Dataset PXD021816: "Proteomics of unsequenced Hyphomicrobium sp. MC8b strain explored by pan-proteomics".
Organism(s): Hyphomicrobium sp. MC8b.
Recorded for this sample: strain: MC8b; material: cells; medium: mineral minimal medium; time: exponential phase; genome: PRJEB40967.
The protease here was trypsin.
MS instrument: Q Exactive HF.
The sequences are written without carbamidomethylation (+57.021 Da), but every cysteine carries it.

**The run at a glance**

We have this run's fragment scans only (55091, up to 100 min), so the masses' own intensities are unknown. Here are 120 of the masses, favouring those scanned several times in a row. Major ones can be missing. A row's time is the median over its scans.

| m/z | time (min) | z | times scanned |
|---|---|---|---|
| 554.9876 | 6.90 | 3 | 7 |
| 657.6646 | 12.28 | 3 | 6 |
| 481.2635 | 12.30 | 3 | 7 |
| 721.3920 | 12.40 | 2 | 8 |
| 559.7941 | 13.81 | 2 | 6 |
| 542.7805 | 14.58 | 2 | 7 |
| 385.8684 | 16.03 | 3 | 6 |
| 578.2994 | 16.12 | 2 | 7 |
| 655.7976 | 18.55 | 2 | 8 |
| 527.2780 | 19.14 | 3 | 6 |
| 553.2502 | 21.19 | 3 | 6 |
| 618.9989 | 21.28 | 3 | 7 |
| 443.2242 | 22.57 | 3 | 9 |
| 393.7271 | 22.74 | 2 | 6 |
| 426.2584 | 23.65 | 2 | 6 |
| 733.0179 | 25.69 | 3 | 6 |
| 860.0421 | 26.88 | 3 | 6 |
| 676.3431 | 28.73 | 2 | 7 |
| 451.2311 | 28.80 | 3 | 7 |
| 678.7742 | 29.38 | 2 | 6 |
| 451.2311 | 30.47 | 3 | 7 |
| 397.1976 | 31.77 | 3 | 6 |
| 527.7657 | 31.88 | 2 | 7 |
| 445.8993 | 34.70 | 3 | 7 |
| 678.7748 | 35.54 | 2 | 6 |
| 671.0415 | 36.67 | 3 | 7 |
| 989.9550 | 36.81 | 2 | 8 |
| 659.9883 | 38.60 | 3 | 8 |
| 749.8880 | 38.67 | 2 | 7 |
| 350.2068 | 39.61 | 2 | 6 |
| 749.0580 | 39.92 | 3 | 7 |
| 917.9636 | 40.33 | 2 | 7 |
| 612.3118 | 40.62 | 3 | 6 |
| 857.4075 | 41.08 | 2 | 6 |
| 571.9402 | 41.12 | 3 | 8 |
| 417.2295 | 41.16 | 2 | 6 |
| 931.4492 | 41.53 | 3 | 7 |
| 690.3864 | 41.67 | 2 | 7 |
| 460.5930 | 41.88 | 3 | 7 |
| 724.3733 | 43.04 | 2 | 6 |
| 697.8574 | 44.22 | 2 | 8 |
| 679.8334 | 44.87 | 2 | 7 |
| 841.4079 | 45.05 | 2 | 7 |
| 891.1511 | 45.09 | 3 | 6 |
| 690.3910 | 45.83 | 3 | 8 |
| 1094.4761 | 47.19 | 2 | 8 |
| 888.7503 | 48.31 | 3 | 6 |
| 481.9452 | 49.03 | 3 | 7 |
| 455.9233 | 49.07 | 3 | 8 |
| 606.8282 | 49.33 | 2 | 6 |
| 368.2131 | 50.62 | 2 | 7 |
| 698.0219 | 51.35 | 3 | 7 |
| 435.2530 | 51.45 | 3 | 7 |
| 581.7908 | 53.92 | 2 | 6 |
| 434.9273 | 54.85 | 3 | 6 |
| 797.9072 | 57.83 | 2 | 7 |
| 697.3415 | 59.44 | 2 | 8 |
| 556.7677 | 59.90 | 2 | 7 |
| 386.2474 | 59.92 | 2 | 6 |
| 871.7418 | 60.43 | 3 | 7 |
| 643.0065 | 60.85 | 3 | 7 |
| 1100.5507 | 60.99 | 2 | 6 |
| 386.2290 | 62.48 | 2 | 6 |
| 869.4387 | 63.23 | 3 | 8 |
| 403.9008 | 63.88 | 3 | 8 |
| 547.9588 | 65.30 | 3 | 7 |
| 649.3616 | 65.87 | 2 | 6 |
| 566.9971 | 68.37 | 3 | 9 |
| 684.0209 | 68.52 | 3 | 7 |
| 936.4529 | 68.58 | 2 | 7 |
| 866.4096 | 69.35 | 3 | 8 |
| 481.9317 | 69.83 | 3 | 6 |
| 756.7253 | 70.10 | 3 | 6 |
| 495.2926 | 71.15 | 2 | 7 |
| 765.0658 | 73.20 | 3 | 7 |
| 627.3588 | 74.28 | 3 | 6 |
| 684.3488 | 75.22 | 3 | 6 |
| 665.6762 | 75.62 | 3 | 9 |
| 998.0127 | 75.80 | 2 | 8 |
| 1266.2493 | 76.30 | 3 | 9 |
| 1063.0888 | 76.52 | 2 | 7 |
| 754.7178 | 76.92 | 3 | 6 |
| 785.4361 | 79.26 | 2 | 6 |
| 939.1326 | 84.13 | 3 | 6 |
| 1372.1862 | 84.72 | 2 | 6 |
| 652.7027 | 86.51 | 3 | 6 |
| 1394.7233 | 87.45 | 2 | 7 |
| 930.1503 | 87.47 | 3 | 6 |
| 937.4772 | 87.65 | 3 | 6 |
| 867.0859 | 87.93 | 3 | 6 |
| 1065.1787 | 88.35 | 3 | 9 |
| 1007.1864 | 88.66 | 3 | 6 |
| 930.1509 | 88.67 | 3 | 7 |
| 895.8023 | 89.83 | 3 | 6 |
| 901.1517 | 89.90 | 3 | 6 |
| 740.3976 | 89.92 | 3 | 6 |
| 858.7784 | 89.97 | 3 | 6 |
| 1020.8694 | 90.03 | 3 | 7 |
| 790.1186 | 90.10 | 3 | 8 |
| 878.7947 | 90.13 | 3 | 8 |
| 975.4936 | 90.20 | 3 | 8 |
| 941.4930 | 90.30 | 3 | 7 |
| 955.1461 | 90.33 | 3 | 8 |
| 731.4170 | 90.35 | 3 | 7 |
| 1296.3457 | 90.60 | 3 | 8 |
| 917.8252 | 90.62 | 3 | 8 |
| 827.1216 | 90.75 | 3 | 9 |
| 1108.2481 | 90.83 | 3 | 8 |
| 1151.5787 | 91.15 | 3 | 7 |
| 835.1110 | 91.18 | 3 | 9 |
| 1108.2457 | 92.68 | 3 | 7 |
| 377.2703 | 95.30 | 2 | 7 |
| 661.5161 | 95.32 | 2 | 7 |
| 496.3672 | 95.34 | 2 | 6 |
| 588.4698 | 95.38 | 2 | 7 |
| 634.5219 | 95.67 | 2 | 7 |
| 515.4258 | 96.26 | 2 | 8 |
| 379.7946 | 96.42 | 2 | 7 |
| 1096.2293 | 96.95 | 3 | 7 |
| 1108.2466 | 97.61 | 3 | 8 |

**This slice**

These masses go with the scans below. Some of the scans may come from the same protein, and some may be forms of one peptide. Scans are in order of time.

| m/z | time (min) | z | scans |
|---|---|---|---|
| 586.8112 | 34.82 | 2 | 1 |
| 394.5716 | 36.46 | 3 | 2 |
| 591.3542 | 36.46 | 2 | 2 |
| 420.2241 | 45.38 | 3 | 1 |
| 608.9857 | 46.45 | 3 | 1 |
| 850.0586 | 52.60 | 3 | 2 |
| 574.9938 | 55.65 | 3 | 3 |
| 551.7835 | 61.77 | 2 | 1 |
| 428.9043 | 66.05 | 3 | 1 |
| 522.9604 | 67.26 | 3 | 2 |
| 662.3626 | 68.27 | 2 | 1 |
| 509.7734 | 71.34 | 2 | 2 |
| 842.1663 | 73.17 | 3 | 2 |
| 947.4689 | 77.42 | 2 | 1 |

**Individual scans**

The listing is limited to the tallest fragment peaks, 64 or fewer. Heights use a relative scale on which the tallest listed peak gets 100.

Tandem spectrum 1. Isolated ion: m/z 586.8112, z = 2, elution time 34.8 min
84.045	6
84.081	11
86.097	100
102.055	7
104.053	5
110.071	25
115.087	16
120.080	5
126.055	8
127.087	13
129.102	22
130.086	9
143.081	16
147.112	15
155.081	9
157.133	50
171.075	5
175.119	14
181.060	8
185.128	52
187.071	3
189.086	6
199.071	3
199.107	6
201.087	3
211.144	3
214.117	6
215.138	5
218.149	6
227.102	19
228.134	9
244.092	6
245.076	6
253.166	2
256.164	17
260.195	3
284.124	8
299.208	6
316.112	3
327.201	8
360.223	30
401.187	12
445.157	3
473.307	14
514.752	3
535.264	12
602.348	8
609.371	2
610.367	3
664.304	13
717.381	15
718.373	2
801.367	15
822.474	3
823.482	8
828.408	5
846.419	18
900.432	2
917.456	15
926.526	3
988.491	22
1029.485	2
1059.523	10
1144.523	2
Peptide call: VAVGEDEIGGVK
Probability correct: 85%
Could also be: VAGVEDEIGGVK (5%)
These differ by one swap of neighbours.
From: Cytochrome P450 (HYPDE_37808, N0B876, Hyphomicrobium denitrificans)
Labelled peaks under the best match:
84.045 → imm E-H2O
84.081 → imm K-NH3
86.097 → imm L/I
102.055 → imm E
129.102 → y1-H2O
130.086 → y1-NH3
147.112 → y1
214.117 → int. GGV
228.134 → int. AVG
299.208 → a4
327.201 → b4
360.223 → y4
473.307 → y5
602.348 → y6
717.381 → y7
828.408 → y8-H2O
846.419 → y8

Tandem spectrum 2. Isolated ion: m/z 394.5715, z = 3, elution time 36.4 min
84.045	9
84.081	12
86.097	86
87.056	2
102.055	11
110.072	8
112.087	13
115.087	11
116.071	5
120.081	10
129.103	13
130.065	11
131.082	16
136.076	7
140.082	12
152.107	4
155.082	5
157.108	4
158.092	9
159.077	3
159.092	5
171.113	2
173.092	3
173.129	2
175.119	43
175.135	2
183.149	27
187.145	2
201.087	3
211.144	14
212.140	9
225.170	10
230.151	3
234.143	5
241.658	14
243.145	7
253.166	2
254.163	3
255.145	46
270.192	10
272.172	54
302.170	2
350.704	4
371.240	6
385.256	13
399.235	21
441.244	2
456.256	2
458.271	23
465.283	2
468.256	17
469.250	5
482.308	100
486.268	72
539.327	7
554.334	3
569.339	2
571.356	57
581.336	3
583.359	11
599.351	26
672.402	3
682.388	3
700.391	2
Peptide call: RLESITPLPR
Probability correct: 99%
From: Two-component response regulator (HYPDE_37073, N0BF77, Hyphomicrobium denitrificans)
Labelled peaks:
84.045 → imm E-H2O
86.097 → imm L/I
102.055 → imm E
112.087 → imm R-NH3
157.108 → y1-H2O
158.092 → y1-NH3
175.119 → y1
183.149 → int. PL-CO
211.144 → int. PL
241.658 → y4++
253.166 → b2-NH3
254.163 → y2-H2O
255.145 → y2-NH3
270.192 → b2
272.172 → y2
302.170 → int. SIT
350.704 → b6++
371.240 → a3
385.256 → y3
399.235 → b3
458.271 → a4
465.283 → y4-NH3
468.256 → b4-H2O
482.308 → y4
486.268 → b4
571.356 → a5
581.336 → b5-H2O
583.359 → y5
599.351 → b5
682.388 → b6-H2O

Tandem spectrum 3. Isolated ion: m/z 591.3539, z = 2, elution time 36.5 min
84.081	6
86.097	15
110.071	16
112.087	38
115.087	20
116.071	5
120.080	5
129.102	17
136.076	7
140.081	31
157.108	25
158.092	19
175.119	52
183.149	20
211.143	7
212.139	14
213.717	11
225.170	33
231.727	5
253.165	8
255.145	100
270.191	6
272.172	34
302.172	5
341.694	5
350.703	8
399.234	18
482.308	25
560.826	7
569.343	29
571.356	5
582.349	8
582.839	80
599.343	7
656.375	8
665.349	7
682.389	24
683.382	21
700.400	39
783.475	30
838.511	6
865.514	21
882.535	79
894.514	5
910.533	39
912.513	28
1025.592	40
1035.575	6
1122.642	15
Same neutral mass as scan 2, at another charge and at about the same time. The peaks in common include scan 2's b2, b3, b5, b6++, y1, y2 and y4.
Peptide call: RLESITPLPR
Probability correct: 99%
From: Two-component response regulator (HYPDE_37073, N0BF77, Hyphomicrobium denitrificans)
Labelled peaks:
86.097 → imm L/I
112.087 → imm R-NH3
157.108 → y1-H2O
158.092 → y1-NH3
175.119 → y1
183.149 → int. PL-CO
211.143 → int. PL
253.165 → b2-NH3
255.145 → y2-NH3
270.191 → b2
272.172 → y2
302.172 → int. SIT
341.694 → b6-H2O++
350.703 → b6++
399.234 → b3
482.308 → y4
571.356 → a5
582.349 → prec-H2O++
582.839 → prec-NH3++
599.343 → b5
682.389 → b6-H2O
700.400 → b6
783.475 → y7
882.535 → a8
894.514 → y8-H2O
910.533 → b8
912.513 → y8
1025.592 → y9

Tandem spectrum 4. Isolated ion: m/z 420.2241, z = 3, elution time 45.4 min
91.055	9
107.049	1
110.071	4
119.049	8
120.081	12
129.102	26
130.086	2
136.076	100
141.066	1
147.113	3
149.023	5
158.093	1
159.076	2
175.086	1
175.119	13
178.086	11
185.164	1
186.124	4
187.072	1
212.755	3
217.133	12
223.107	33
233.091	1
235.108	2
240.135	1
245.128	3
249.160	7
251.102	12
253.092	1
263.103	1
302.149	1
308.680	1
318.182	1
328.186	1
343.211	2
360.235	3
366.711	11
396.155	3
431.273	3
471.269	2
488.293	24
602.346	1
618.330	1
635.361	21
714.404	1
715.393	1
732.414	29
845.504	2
Peptide call: YSYIPFGAGKR
Probability correct: 99%
From: a variant or close relative of Cytochrome P450 (HYPDE_37808, N0B876, Hyphomicrobium denitrificans)
Labelled peaks:
120.081 → imm F
136.076 → imm Y
158.093 → y1-NH3
175.119 → y1
186.124 → int. GK
217.133 → int. PF-CO
223.107 → a2
233.091 → b2-H2O
245.128 → int. PF
251.102 → b2
302.149 → int. PFG
318.182 → y6++
343.211 → y3-NH3
360.235 → y3
366.711 → y7++
396.155 → b3-H2O
431.273 → y4
471.269 → y5-NH3
488.293 → y5
618.330 → y6-NH3
635.361 → y6
715.393 → y7-NH3
732.414 → y7
845.504 → y8

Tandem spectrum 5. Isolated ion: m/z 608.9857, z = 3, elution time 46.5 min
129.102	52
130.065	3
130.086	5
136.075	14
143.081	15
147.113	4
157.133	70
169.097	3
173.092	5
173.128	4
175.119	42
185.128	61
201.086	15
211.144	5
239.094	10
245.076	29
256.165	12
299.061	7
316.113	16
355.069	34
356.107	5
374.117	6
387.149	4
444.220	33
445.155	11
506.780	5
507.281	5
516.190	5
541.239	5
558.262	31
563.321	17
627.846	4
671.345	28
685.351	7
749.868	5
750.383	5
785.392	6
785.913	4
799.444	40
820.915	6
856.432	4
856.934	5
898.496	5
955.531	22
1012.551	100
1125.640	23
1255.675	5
Relative to scan 1, the neutral mass is about 652.33 Da heavier. Moved by the same mass: scan 1's y1 to 799.444 (y7 here), y4 to 1012.551 (y10 here), y5 to 1125.640 (y11 here).
Peptide call: VAVGEDEIGGVKINPGDR
Probability correct: 99%
From: Cytochrome P450 (HYPDE_37808, N0B876, Hyphomicrobium denitrificans)
Labelled peaks:
175.119 → y1
245.076 → int. ED
356.107 → int. EDE-H2O
374.117 → int. EDE
444.220 → y4
506.780 → y10++
507.281 → y10++ isotope
541.239 → y5-NH3
558.262 → y5
563.321 → y11++
627.846 → y12++
671.345 → y6
685.351 → y13++
749.868 → y14++
799.444 → y7
898.496 → y8
955.531 → y9
1012.551 → y10
1125.640 → y11

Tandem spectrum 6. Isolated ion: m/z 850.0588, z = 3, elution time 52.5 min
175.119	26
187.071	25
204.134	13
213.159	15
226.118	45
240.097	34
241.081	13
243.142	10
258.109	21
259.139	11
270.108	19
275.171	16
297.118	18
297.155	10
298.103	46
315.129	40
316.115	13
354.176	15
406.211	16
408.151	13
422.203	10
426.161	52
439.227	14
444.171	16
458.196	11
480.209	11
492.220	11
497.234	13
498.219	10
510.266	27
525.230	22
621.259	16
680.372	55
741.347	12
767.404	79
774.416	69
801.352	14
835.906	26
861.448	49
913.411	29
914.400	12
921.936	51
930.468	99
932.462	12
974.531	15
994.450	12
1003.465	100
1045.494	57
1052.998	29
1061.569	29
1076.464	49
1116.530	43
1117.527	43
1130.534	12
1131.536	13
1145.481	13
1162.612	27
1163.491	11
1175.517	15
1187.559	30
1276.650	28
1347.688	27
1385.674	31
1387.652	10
Peptide call: EGQEVYGDREPTAADYSGLAYTR
Probability correct: 98%
From: Cytochrome P450 (HYPDE_37808, N0B876, Hyphomicrobium denitrificans)
Labelled peaks:
175.119 → y1
187.071 → b2
240.097 → int. QE-H2O
258.109 → int. QE
259.139 → y2-NH3
297.118 → b3-H2O
298.103 → b3-NH3
315.129 → b3
422.203 → y3-NH3
426.161 → b4-H2O
439.227 → y3
444.171 → b4
458.196 → int. GDRE
492.220 → int. YGDR
510.266 → y4
525.230 → b5-H2O
680.372 → y6
767.404 → y7
835.906 → y15++
913.411 → y17-NH3++
921.936 → y17++
930.468 → y8
994.450 → y18-H2O++
1003.465 → y18++
1045.494 → y9
1052.998 → y19++
1116.530 → y10
1117.527 → y20++
1145.481 → b10-H2O
1163.491 → b10
1187.559 → y11
1385.674 → y13

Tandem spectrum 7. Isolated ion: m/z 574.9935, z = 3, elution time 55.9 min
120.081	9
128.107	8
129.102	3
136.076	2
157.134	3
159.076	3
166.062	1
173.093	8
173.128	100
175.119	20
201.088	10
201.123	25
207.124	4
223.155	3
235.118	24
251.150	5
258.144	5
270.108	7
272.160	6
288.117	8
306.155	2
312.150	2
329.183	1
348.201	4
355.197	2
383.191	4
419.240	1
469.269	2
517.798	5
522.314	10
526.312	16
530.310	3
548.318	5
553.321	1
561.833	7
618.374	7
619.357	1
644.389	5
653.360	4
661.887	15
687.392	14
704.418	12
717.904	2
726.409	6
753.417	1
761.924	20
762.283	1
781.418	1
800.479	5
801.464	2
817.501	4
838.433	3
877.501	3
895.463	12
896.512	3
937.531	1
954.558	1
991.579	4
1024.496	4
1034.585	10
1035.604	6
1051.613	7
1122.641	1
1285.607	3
Peptide call: SIAESIAPHLPYLRR
Probability correct: 99%
From: Two-component response regulator (HYPDE_37073, N0BF77, Hyphomicrobium denitrificans)
Labelled peaks:
136.076 → imm Y
173.093 → int. AE-CO
173.128 → a2
175.119 → y1
201.088 → int. AE
201.123 → b2
207.124 → int. PH-CO
223.155 → int. HL-CO
235.118 → int. PH
251.150 → int. HL
270.108 → int. AES-H2O
272.160 → b3
288.117 → int. AES
306.155 → int. APH
348.201 → int. PHL
383.191 → b4-H2O
419.240 → int. IAPH
469.269 → y7-NH3++
517.798 → y8-NH3++
526.312 → y8++
530.310 → int. PYLR
553.321 → y9-NH3++
561.833 → y9++
618.374 → y10++
661.887 → y11++
687.392 → y5-NH3
704.418 → y5
717.904 → y12-NH3++
726.409 → y12++
753.417 → y13-NH3++
761.924 → y13++
800.479 → y6-NH3
817.501 → y6
937.531 → y7-NH3
954.558 → y7
1034.585 → y8-NH3
1051.613 → y8
1122.641 → y9

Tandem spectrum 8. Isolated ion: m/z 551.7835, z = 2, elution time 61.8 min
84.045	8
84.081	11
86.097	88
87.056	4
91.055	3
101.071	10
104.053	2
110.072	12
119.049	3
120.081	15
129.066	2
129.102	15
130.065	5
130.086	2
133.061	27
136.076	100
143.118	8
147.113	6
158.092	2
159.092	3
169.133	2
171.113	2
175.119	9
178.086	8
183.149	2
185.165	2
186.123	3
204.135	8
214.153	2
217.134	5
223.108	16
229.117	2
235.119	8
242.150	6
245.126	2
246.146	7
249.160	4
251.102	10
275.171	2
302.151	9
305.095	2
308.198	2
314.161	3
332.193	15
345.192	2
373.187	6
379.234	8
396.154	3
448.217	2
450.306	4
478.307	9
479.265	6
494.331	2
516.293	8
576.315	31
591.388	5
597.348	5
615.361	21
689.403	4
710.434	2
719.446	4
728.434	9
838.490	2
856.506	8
Relative to scan 4, the neutral mass is about 156.10 Da lighter. The peaks in common include that scan's b2. Moved by the same mass: that scan's y3 to 204.135 (y2 here), y4 to 275.171 (y3 here), y5 to 332.193 (y4 here), y6 to 479.265 (y5 here), y7 to 576.315 (y6 here).
Peptide call: YSYIPFGAGK
Probability correct: 99%
From: a variant or close relative of Cytochrome P450 (HYPDE_37808, N0B876, Hyphomicrobium denitrificans)
Labelled peaks:
84.081 → imm K-NH3
86.097 → imm L/I
101.071 → int. GA-CO
120.081 → imm F
129.066 → int. GA
129.102 → y1-H2O
130.086 → y1-NH3
136.076 → imm Y
147.113 → y1
186.123 → y2-H2O
204.135 → y2
223.108 → a2
251.102 → b2
275.171 → y3
302.151 → int. PFG
332.193 → y4
373.187 → int. PFGA
396.154 → b3-H2O
479.265 → y5
576.315 → y6
689.403 → y7

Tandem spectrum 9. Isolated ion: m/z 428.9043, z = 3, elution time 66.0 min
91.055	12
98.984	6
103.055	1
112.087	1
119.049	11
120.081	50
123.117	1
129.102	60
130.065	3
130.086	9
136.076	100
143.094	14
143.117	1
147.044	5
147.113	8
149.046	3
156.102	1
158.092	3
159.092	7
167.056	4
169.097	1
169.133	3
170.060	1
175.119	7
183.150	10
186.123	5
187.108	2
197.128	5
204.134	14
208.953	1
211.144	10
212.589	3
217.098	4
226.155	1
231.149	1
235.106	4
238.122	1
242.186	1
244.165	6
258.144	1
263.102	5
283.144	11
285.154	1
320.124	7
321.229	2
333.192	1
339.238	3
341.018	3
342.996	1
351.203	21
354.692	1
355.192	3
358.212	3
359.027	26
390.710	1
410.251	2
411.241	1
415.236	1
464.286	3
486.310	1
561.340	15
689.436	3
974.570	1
Peptide call: YFDGLKPIFGK
Probability correct: 99%
From: a variant or close relative of Cytochrome P450 (HYPDE_37808, N0B876, Hyphomicrobium denitrificans)
Labelled peaks:
120.081 → imm F
129.102 → y1-H2O
130.086 → y1-NH3
136.076 → imm Y
147.113 → y1
183.150 → int. PI-CO
186.123 → y2-H2O
187.108 → y2-NH3
204.134 → y2
211.144 → int. PI
226.155 → int. KP
235.106 → int. FD-CO
242.186 → int. LK
263.102 → int. FD
283.144 → a2
320.124 → int. FDG
333.192 → y3-H2O
339.238 → int. LKP
351.203 → y3
358.212 → int. PIF
415.236 → int. PIFG
464.286 → y4
486.310 → int. KPIF
561.340 → y5
689.436 → y6
974.570 → y9

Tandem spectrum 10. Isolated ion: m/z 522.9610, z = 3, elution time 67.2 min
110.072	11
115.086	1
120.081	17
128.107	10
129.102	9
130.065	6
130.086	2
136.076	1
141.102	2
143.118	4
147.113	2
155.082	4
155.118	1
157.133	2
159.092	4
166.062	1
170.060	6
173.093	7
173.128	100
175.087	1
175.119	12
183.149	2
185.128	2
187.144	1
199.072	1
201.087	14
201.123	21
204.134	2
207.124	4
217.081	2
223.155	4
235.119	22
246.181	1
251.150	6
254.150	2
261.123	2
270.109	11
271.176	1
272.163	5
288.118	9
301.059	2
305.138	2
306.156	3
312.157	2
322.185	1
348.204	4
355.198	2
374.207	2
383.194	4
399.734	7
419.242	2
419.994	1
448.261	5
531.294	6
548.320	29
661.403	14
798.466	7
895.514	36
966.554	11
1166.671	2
Relative to scan 7, this peptide measures about 156.10 Da lighter. Recurring here: scan 7's b2, b3 and y1. Moved by the same mass, divided by the ion's charge: scan 7's y5 to 548.320 (y4 here), y6 to 661.403 (y5 here), y7 to 798.466 (y6 here), y8 to 895.514 (y7 here), y8++ to 448.261 (y7++ here).
Peptide call: SIAESIAPHLPYLR
Probability correct: 99%
From: Two-component response regulator (HYPDE_37073, N0BF77, Hyphomicrobium denitrificans)
Labelled peaks:
110.072 → imm H
136.076 → imm Y
157.133 → int. IA-CO
173.093 → int. AE-CO
173.128 → a2
175.119 → y1
185.128 → int. IA
199.072 → int. ES-H2O
201.087 → int. AE
201.123 → b2
207.124 → int. PH-CO
217.081 → int. ES
223.155 → int. HL-CO
235.119 → int. PH
251.150 → int. HL
254.150 → b3-H2O
261.123 → int. PY
270.109 → int. AES-H2O
271.176 → y2-NH3
272.163 → b3
288.118 → int. AES
306.156 → int. APH
348.204 → int. PHL
374.207 → int. LPY
383.194 → b4-H2O
399.734 → y6++
419.242 → int. IAPH
448.261 → y7++
531.294 → y4-NH3
548.320 → y4
661.403 → y5
798.466 → y6
895.514 → y7
966.554 → y8
1166.671 → y10

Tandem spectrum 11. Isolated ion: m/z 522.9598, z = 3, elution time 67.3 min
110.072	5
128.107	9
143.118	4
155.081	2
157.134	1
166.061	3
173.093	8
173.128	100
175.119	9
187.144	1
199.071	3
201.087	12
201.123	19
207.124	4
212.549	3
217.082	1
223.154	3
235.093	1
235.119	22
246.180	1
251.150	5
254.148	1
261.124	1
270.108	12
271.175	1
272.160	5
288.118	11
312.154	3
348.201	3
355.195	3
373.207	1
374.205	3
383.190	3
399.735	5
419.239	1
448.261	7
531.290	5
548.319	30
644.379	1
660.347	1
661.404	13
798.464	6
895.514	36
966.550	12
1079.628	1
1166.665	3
The same precursor as scan 10 and at about the same time. Shared peaks include that scan's y4, y5, y6, y6++, y7, y7++, y8 and y10.
Peptide call: SIAESIAPHLPYLR
Probability correct: 99%
From: Two-component response regulator (HYPDE_37073, N0BF77, Hyphomicrobium denitrificans)
Labelled peaks:
110.072 → imm H
173.093 → int. AE-CO
173.128 → a2
175.119 → y1
199.071 → int. ES-H2O
201.087 → int. AE
201.123 → b2
207.124 → int. PH-CO
217.082 → int. ES
223.154 → int. HL-CO
235.119 → int. PH
251.150 → int. HL
254.148 → b3-H2O
261.124 → int. PY
270.108 → int. AES-H2O
271.175 → y2-NH3
272.160 → b3
288.118 → int. AES
348.201 → int. PHL
374.205 → int. LPY
383.190 → b4-H2O
399.735 → y6++
419.239 → int. IAPH
448.261 → y7++
531.290 → y4-NH3
548.319 → y4
644.379 → y5-NH3
661.404 → y5
798.464 → y6
895.514 → y7
966.550 → y8
1079.628 → y9
1166.665 → y10

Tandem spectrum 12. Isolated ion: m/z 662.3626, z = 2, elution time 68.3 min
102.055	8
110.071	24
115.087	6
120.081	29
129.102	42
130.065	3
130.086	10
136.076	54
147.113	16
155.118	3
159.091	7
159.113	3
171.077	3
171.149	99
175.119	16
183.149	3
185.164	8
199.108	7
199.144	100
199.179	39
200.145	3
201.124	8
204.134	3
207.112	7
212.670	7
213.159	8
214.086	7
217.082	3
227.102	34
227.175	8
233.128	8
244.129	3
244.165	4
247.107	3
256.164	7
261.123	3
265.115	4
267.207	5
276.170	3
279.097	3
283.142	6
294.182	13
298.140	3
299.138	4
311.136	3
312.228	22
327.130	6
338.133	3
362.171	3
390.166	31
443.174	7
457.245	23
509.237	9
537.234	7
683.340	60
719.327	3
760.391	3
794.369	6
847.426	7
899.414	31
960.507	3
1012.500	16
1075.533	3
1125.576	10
Peptide call: VVLISEPEYFK
Probability correct: 99%
From: Cytochrome P450 (HYPDE_37808, N0B876, Hyphomicrobium denitrificans)
Labelled peaks:
102.055 → imm E
120.081 → imm F
129.102 → y1-H2O
130.086 → y1-NH3
136.076 → imm Y
147.113 → y1
171.149 → a2
185.164 → int. VL-CO
199.108 → int. EP-CO
199.144 → b2
199.179 → int. LI-CO
200.145 → b2 isotope
201.124 → int. IS
213.159 → int. VL
217.082 → int. SE
227.102 → int. EP
227.175 → int. LI
276.170 → y2-H2O
294.182 → y2
312.228 → b3
390.166 → int. PEY
443.174 → int. SEPE
457.245 → y3
537.234 → int. PEYF
683.340 → y5
794.369 → y6-H2O
899.414 → y7
1012.500 → y8
1125.576 → y9

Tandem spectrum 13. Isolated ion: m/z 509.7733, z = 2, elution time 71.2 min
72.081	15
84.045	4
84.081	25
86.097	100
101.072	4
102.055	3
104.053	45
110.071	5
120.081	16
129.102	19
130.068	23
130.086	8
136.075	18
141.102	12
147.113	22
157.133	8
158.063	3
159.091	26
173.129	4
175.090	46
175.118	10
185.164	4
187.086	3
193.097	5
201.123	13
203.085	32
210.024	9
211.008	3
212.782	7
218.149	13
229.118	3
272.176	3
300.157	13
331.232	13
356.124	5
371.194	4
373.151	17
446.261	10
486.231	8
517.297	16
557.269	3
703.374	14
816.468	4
Peptide call: MALWADLAK
Probability correct: 99%
From: Cytochrome P450 (HYPDE_37808, N0B876, Hyphomicrobium denitrificans)
Labelled peaks:
84.081 → imm K-NH3
86.097 → imm L/I
104.053 → imm M
129.102 → y1-H2O
130.086 → y1-NH3
147.113 → y1
159.091 → imm W
175.090 → a2
201.123 → y2-NH3
203.085 → b2
218.149 → y2
229.118 → int. DL
300.157 → int. ADL
331.232 → y3
371.194 → int. ADLA
373.151 → int. WAD
446.261 → y4
486.231 → int. LWAD
517.297 → y5
703.374 → y6
816.468 → y7

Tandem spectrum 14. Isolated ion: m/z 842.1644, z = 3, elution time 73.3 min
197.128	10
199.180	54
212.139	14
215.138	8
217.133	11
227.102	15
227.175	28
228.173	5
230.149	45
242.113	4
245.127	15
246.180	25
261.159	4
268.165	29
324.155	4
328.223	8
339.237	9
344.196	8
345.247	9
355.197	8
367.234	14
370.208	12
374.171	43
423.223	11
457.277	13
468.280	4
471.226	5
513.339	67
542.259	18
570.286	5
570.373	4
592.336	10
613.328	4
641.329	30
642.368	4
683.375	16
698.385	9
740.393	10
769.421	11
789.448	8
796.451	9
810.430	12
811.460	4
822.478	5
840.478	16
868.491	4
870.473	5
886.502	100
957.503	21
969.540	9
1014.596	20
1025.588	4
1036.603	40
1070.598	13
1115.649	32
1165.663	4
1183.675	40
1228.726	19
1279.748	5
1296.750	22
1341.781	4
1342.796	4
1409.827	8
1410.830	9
Peptide call: LLTGTKPEPVFLITKPFEPAVVK
Probability correct: 99%
From: a variant or close relative of Two-component response regulator (HYPDE_37073, N0BF77, Hyphomicrobium denitrificans)
Labelled peaks:
197.128 → int. PV
199.180 → a2
212.139 → int. TK-H2O
215.138 → int. LT
217.133 → int. PF-CO
227.102 → int. PE
227.175 → b2
230.149 → int. TK
245.127 → int. PF
246.180 → y2
261.159 → int. FL
268.165 → int. PAV
324.155 → int. PEP
328.223 → b3
344.196 → int. PVF
345.247 → y3
355.197 → int. KPE
367.234 → b4-H2O
374.171 → int. PFE
423.223 → int. PEPV
457.277 → int. PVFL
468.280 → b5-H2O
513.339 → y5
542.259 → int. PFEPA
570.286 → int. PEPVF
592.336 → b11++
641.329 → int. PFEPAV
683.375 → int. PEPVFL
789.448 → y7
822.478 → b8-H2O
840.478 → b8
868.491 → y8-H2O
886.502 → y8
1014.596 → y9
1036.603 → b10
1115.649 → y10
1165.663 → b11-H2O
1183.675 → b11
1228.726 → y11
1296.750 → b12
1409.827 → b13
1410.830 → b13 isotope

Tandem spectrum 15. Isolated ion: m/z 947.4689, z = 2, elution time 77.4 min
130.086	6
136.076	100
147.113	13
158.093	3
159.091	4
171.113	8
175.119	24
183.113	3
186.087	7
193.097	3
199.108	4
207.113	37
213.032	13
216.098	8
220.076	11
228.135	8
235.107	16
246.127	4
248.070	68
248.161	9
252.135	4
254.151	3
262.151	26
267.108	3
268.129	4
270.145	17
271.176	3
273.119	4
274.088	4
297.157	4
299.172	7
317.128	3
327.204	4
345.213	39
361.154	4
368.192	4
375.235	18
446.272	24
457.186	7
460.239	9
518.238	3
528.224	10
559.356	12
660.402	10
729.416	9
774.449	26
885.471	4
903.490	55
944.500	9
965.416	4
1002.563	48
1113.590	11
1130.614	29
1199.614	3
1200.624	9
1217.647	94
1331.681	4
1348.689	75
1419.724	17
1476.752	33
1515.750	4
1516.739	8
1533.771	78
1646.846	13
Peptide call: SCIGGAMSQVENTLALSR
Probability correct: 90%
From: Cytochrome P450 (HYPDE_37808, N0B876, Hyphomicrobium denitrificans)
Labelled peaks:
158.093 → y1-NH3
171.113 → int. IG
175.119 → y1
186.087 → int. GGA
216.098 → int. SQ
220.076 → a2
228.135 → int. QV
248.070 → b2
262.151 → y2
299.172 → int. IGGA
317.128 → int. GGAM
361.154 → b3
375.235 → y3
446.272 → y4
457.186 → b5-H2O
528.224 → b6-H2O
559.356 → y5
660.402 → y6
774.449 → y7
885.471 → y8-H2O
903.490 → y8
1002.563 → y9
1113.590 → y10-NH3
1130.614 → y10
1200.624 → y11-NH3
1217.647 → y11
1348.689 → y12
1419.724 → y13
1476.752 → y14
1515.750 → y15-H2O
1516.739 → y15-NH3
1533.771 → y15
1646.846 → y16

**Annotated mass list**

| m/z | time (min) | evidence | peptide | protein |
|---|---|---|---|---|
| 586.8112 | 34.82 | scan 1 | VAVGEDEIGGVK | Cytochrome P450 (N0B876) |
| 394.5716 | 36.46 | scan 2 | RLESITPLPR | Two-component response regulator (N0BF77) |
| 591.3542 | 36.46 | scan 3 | RLESITPLPR | Two-component response regulator (N0BF77) |
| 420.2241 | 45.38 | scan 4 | YSYIPFGAGKR | a variant or close relative of Cytochrome P450 (N0B876) |
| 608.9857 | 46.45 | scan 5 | VAVGEDEIGGVKINPGDR | Cytochrome P450 (N0B876) |
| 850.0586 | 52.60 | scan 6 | EGQEVYGDREPTAADYSGLAYTR | Cytochrome P450 (N0B876) |
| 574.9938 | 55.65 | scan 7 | SIAESIAPHLPYLRR | Two-component response regulator (N0BF77) |
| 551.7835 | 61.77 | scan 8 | YSYIPFGAGK | a variant or close relative of Cytochrome P450 (N0B876) |
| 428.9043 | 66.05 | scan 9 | YFDGLKPIFGK | a variant or close relative of Cytochrome P450 (N0B876) |
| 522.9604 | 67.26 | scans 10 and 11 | SIAESIAPHLPYLR | Two-component response regulator (N0BF77) |
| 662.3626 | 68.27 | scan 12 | VVLISEPEYFK | Cytochrome P450 (N0B876) |
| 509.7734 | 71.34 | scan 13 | MALWADLAK | Cytochrome P450 (N0B876) |
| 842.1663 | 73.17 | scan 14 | LLTGTKPEPVFLITKPFEPAVVK | a variant or close relative of Two-component response regulator (N0BF77) |
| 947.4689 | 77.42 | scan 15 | SCIGGAMSQVENTLALSR | Cytochrome P450 (N0B876) |

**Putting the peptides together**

- Scans 1, 4, 5, 6, 8, 9, 12, 13 and 15: 9 peptides of Cytochrome P450 (HYPDE_37808, N0B876, Hyphomicrobium denitrificans) or of its close relatives.
- Scans 2, 3, 7, 10, 11 and 14: 4 peptides of Two-component response regulator (HYPDE_37073, N0BF77, Hyphomicrobium denitrificans) or of its close relatives.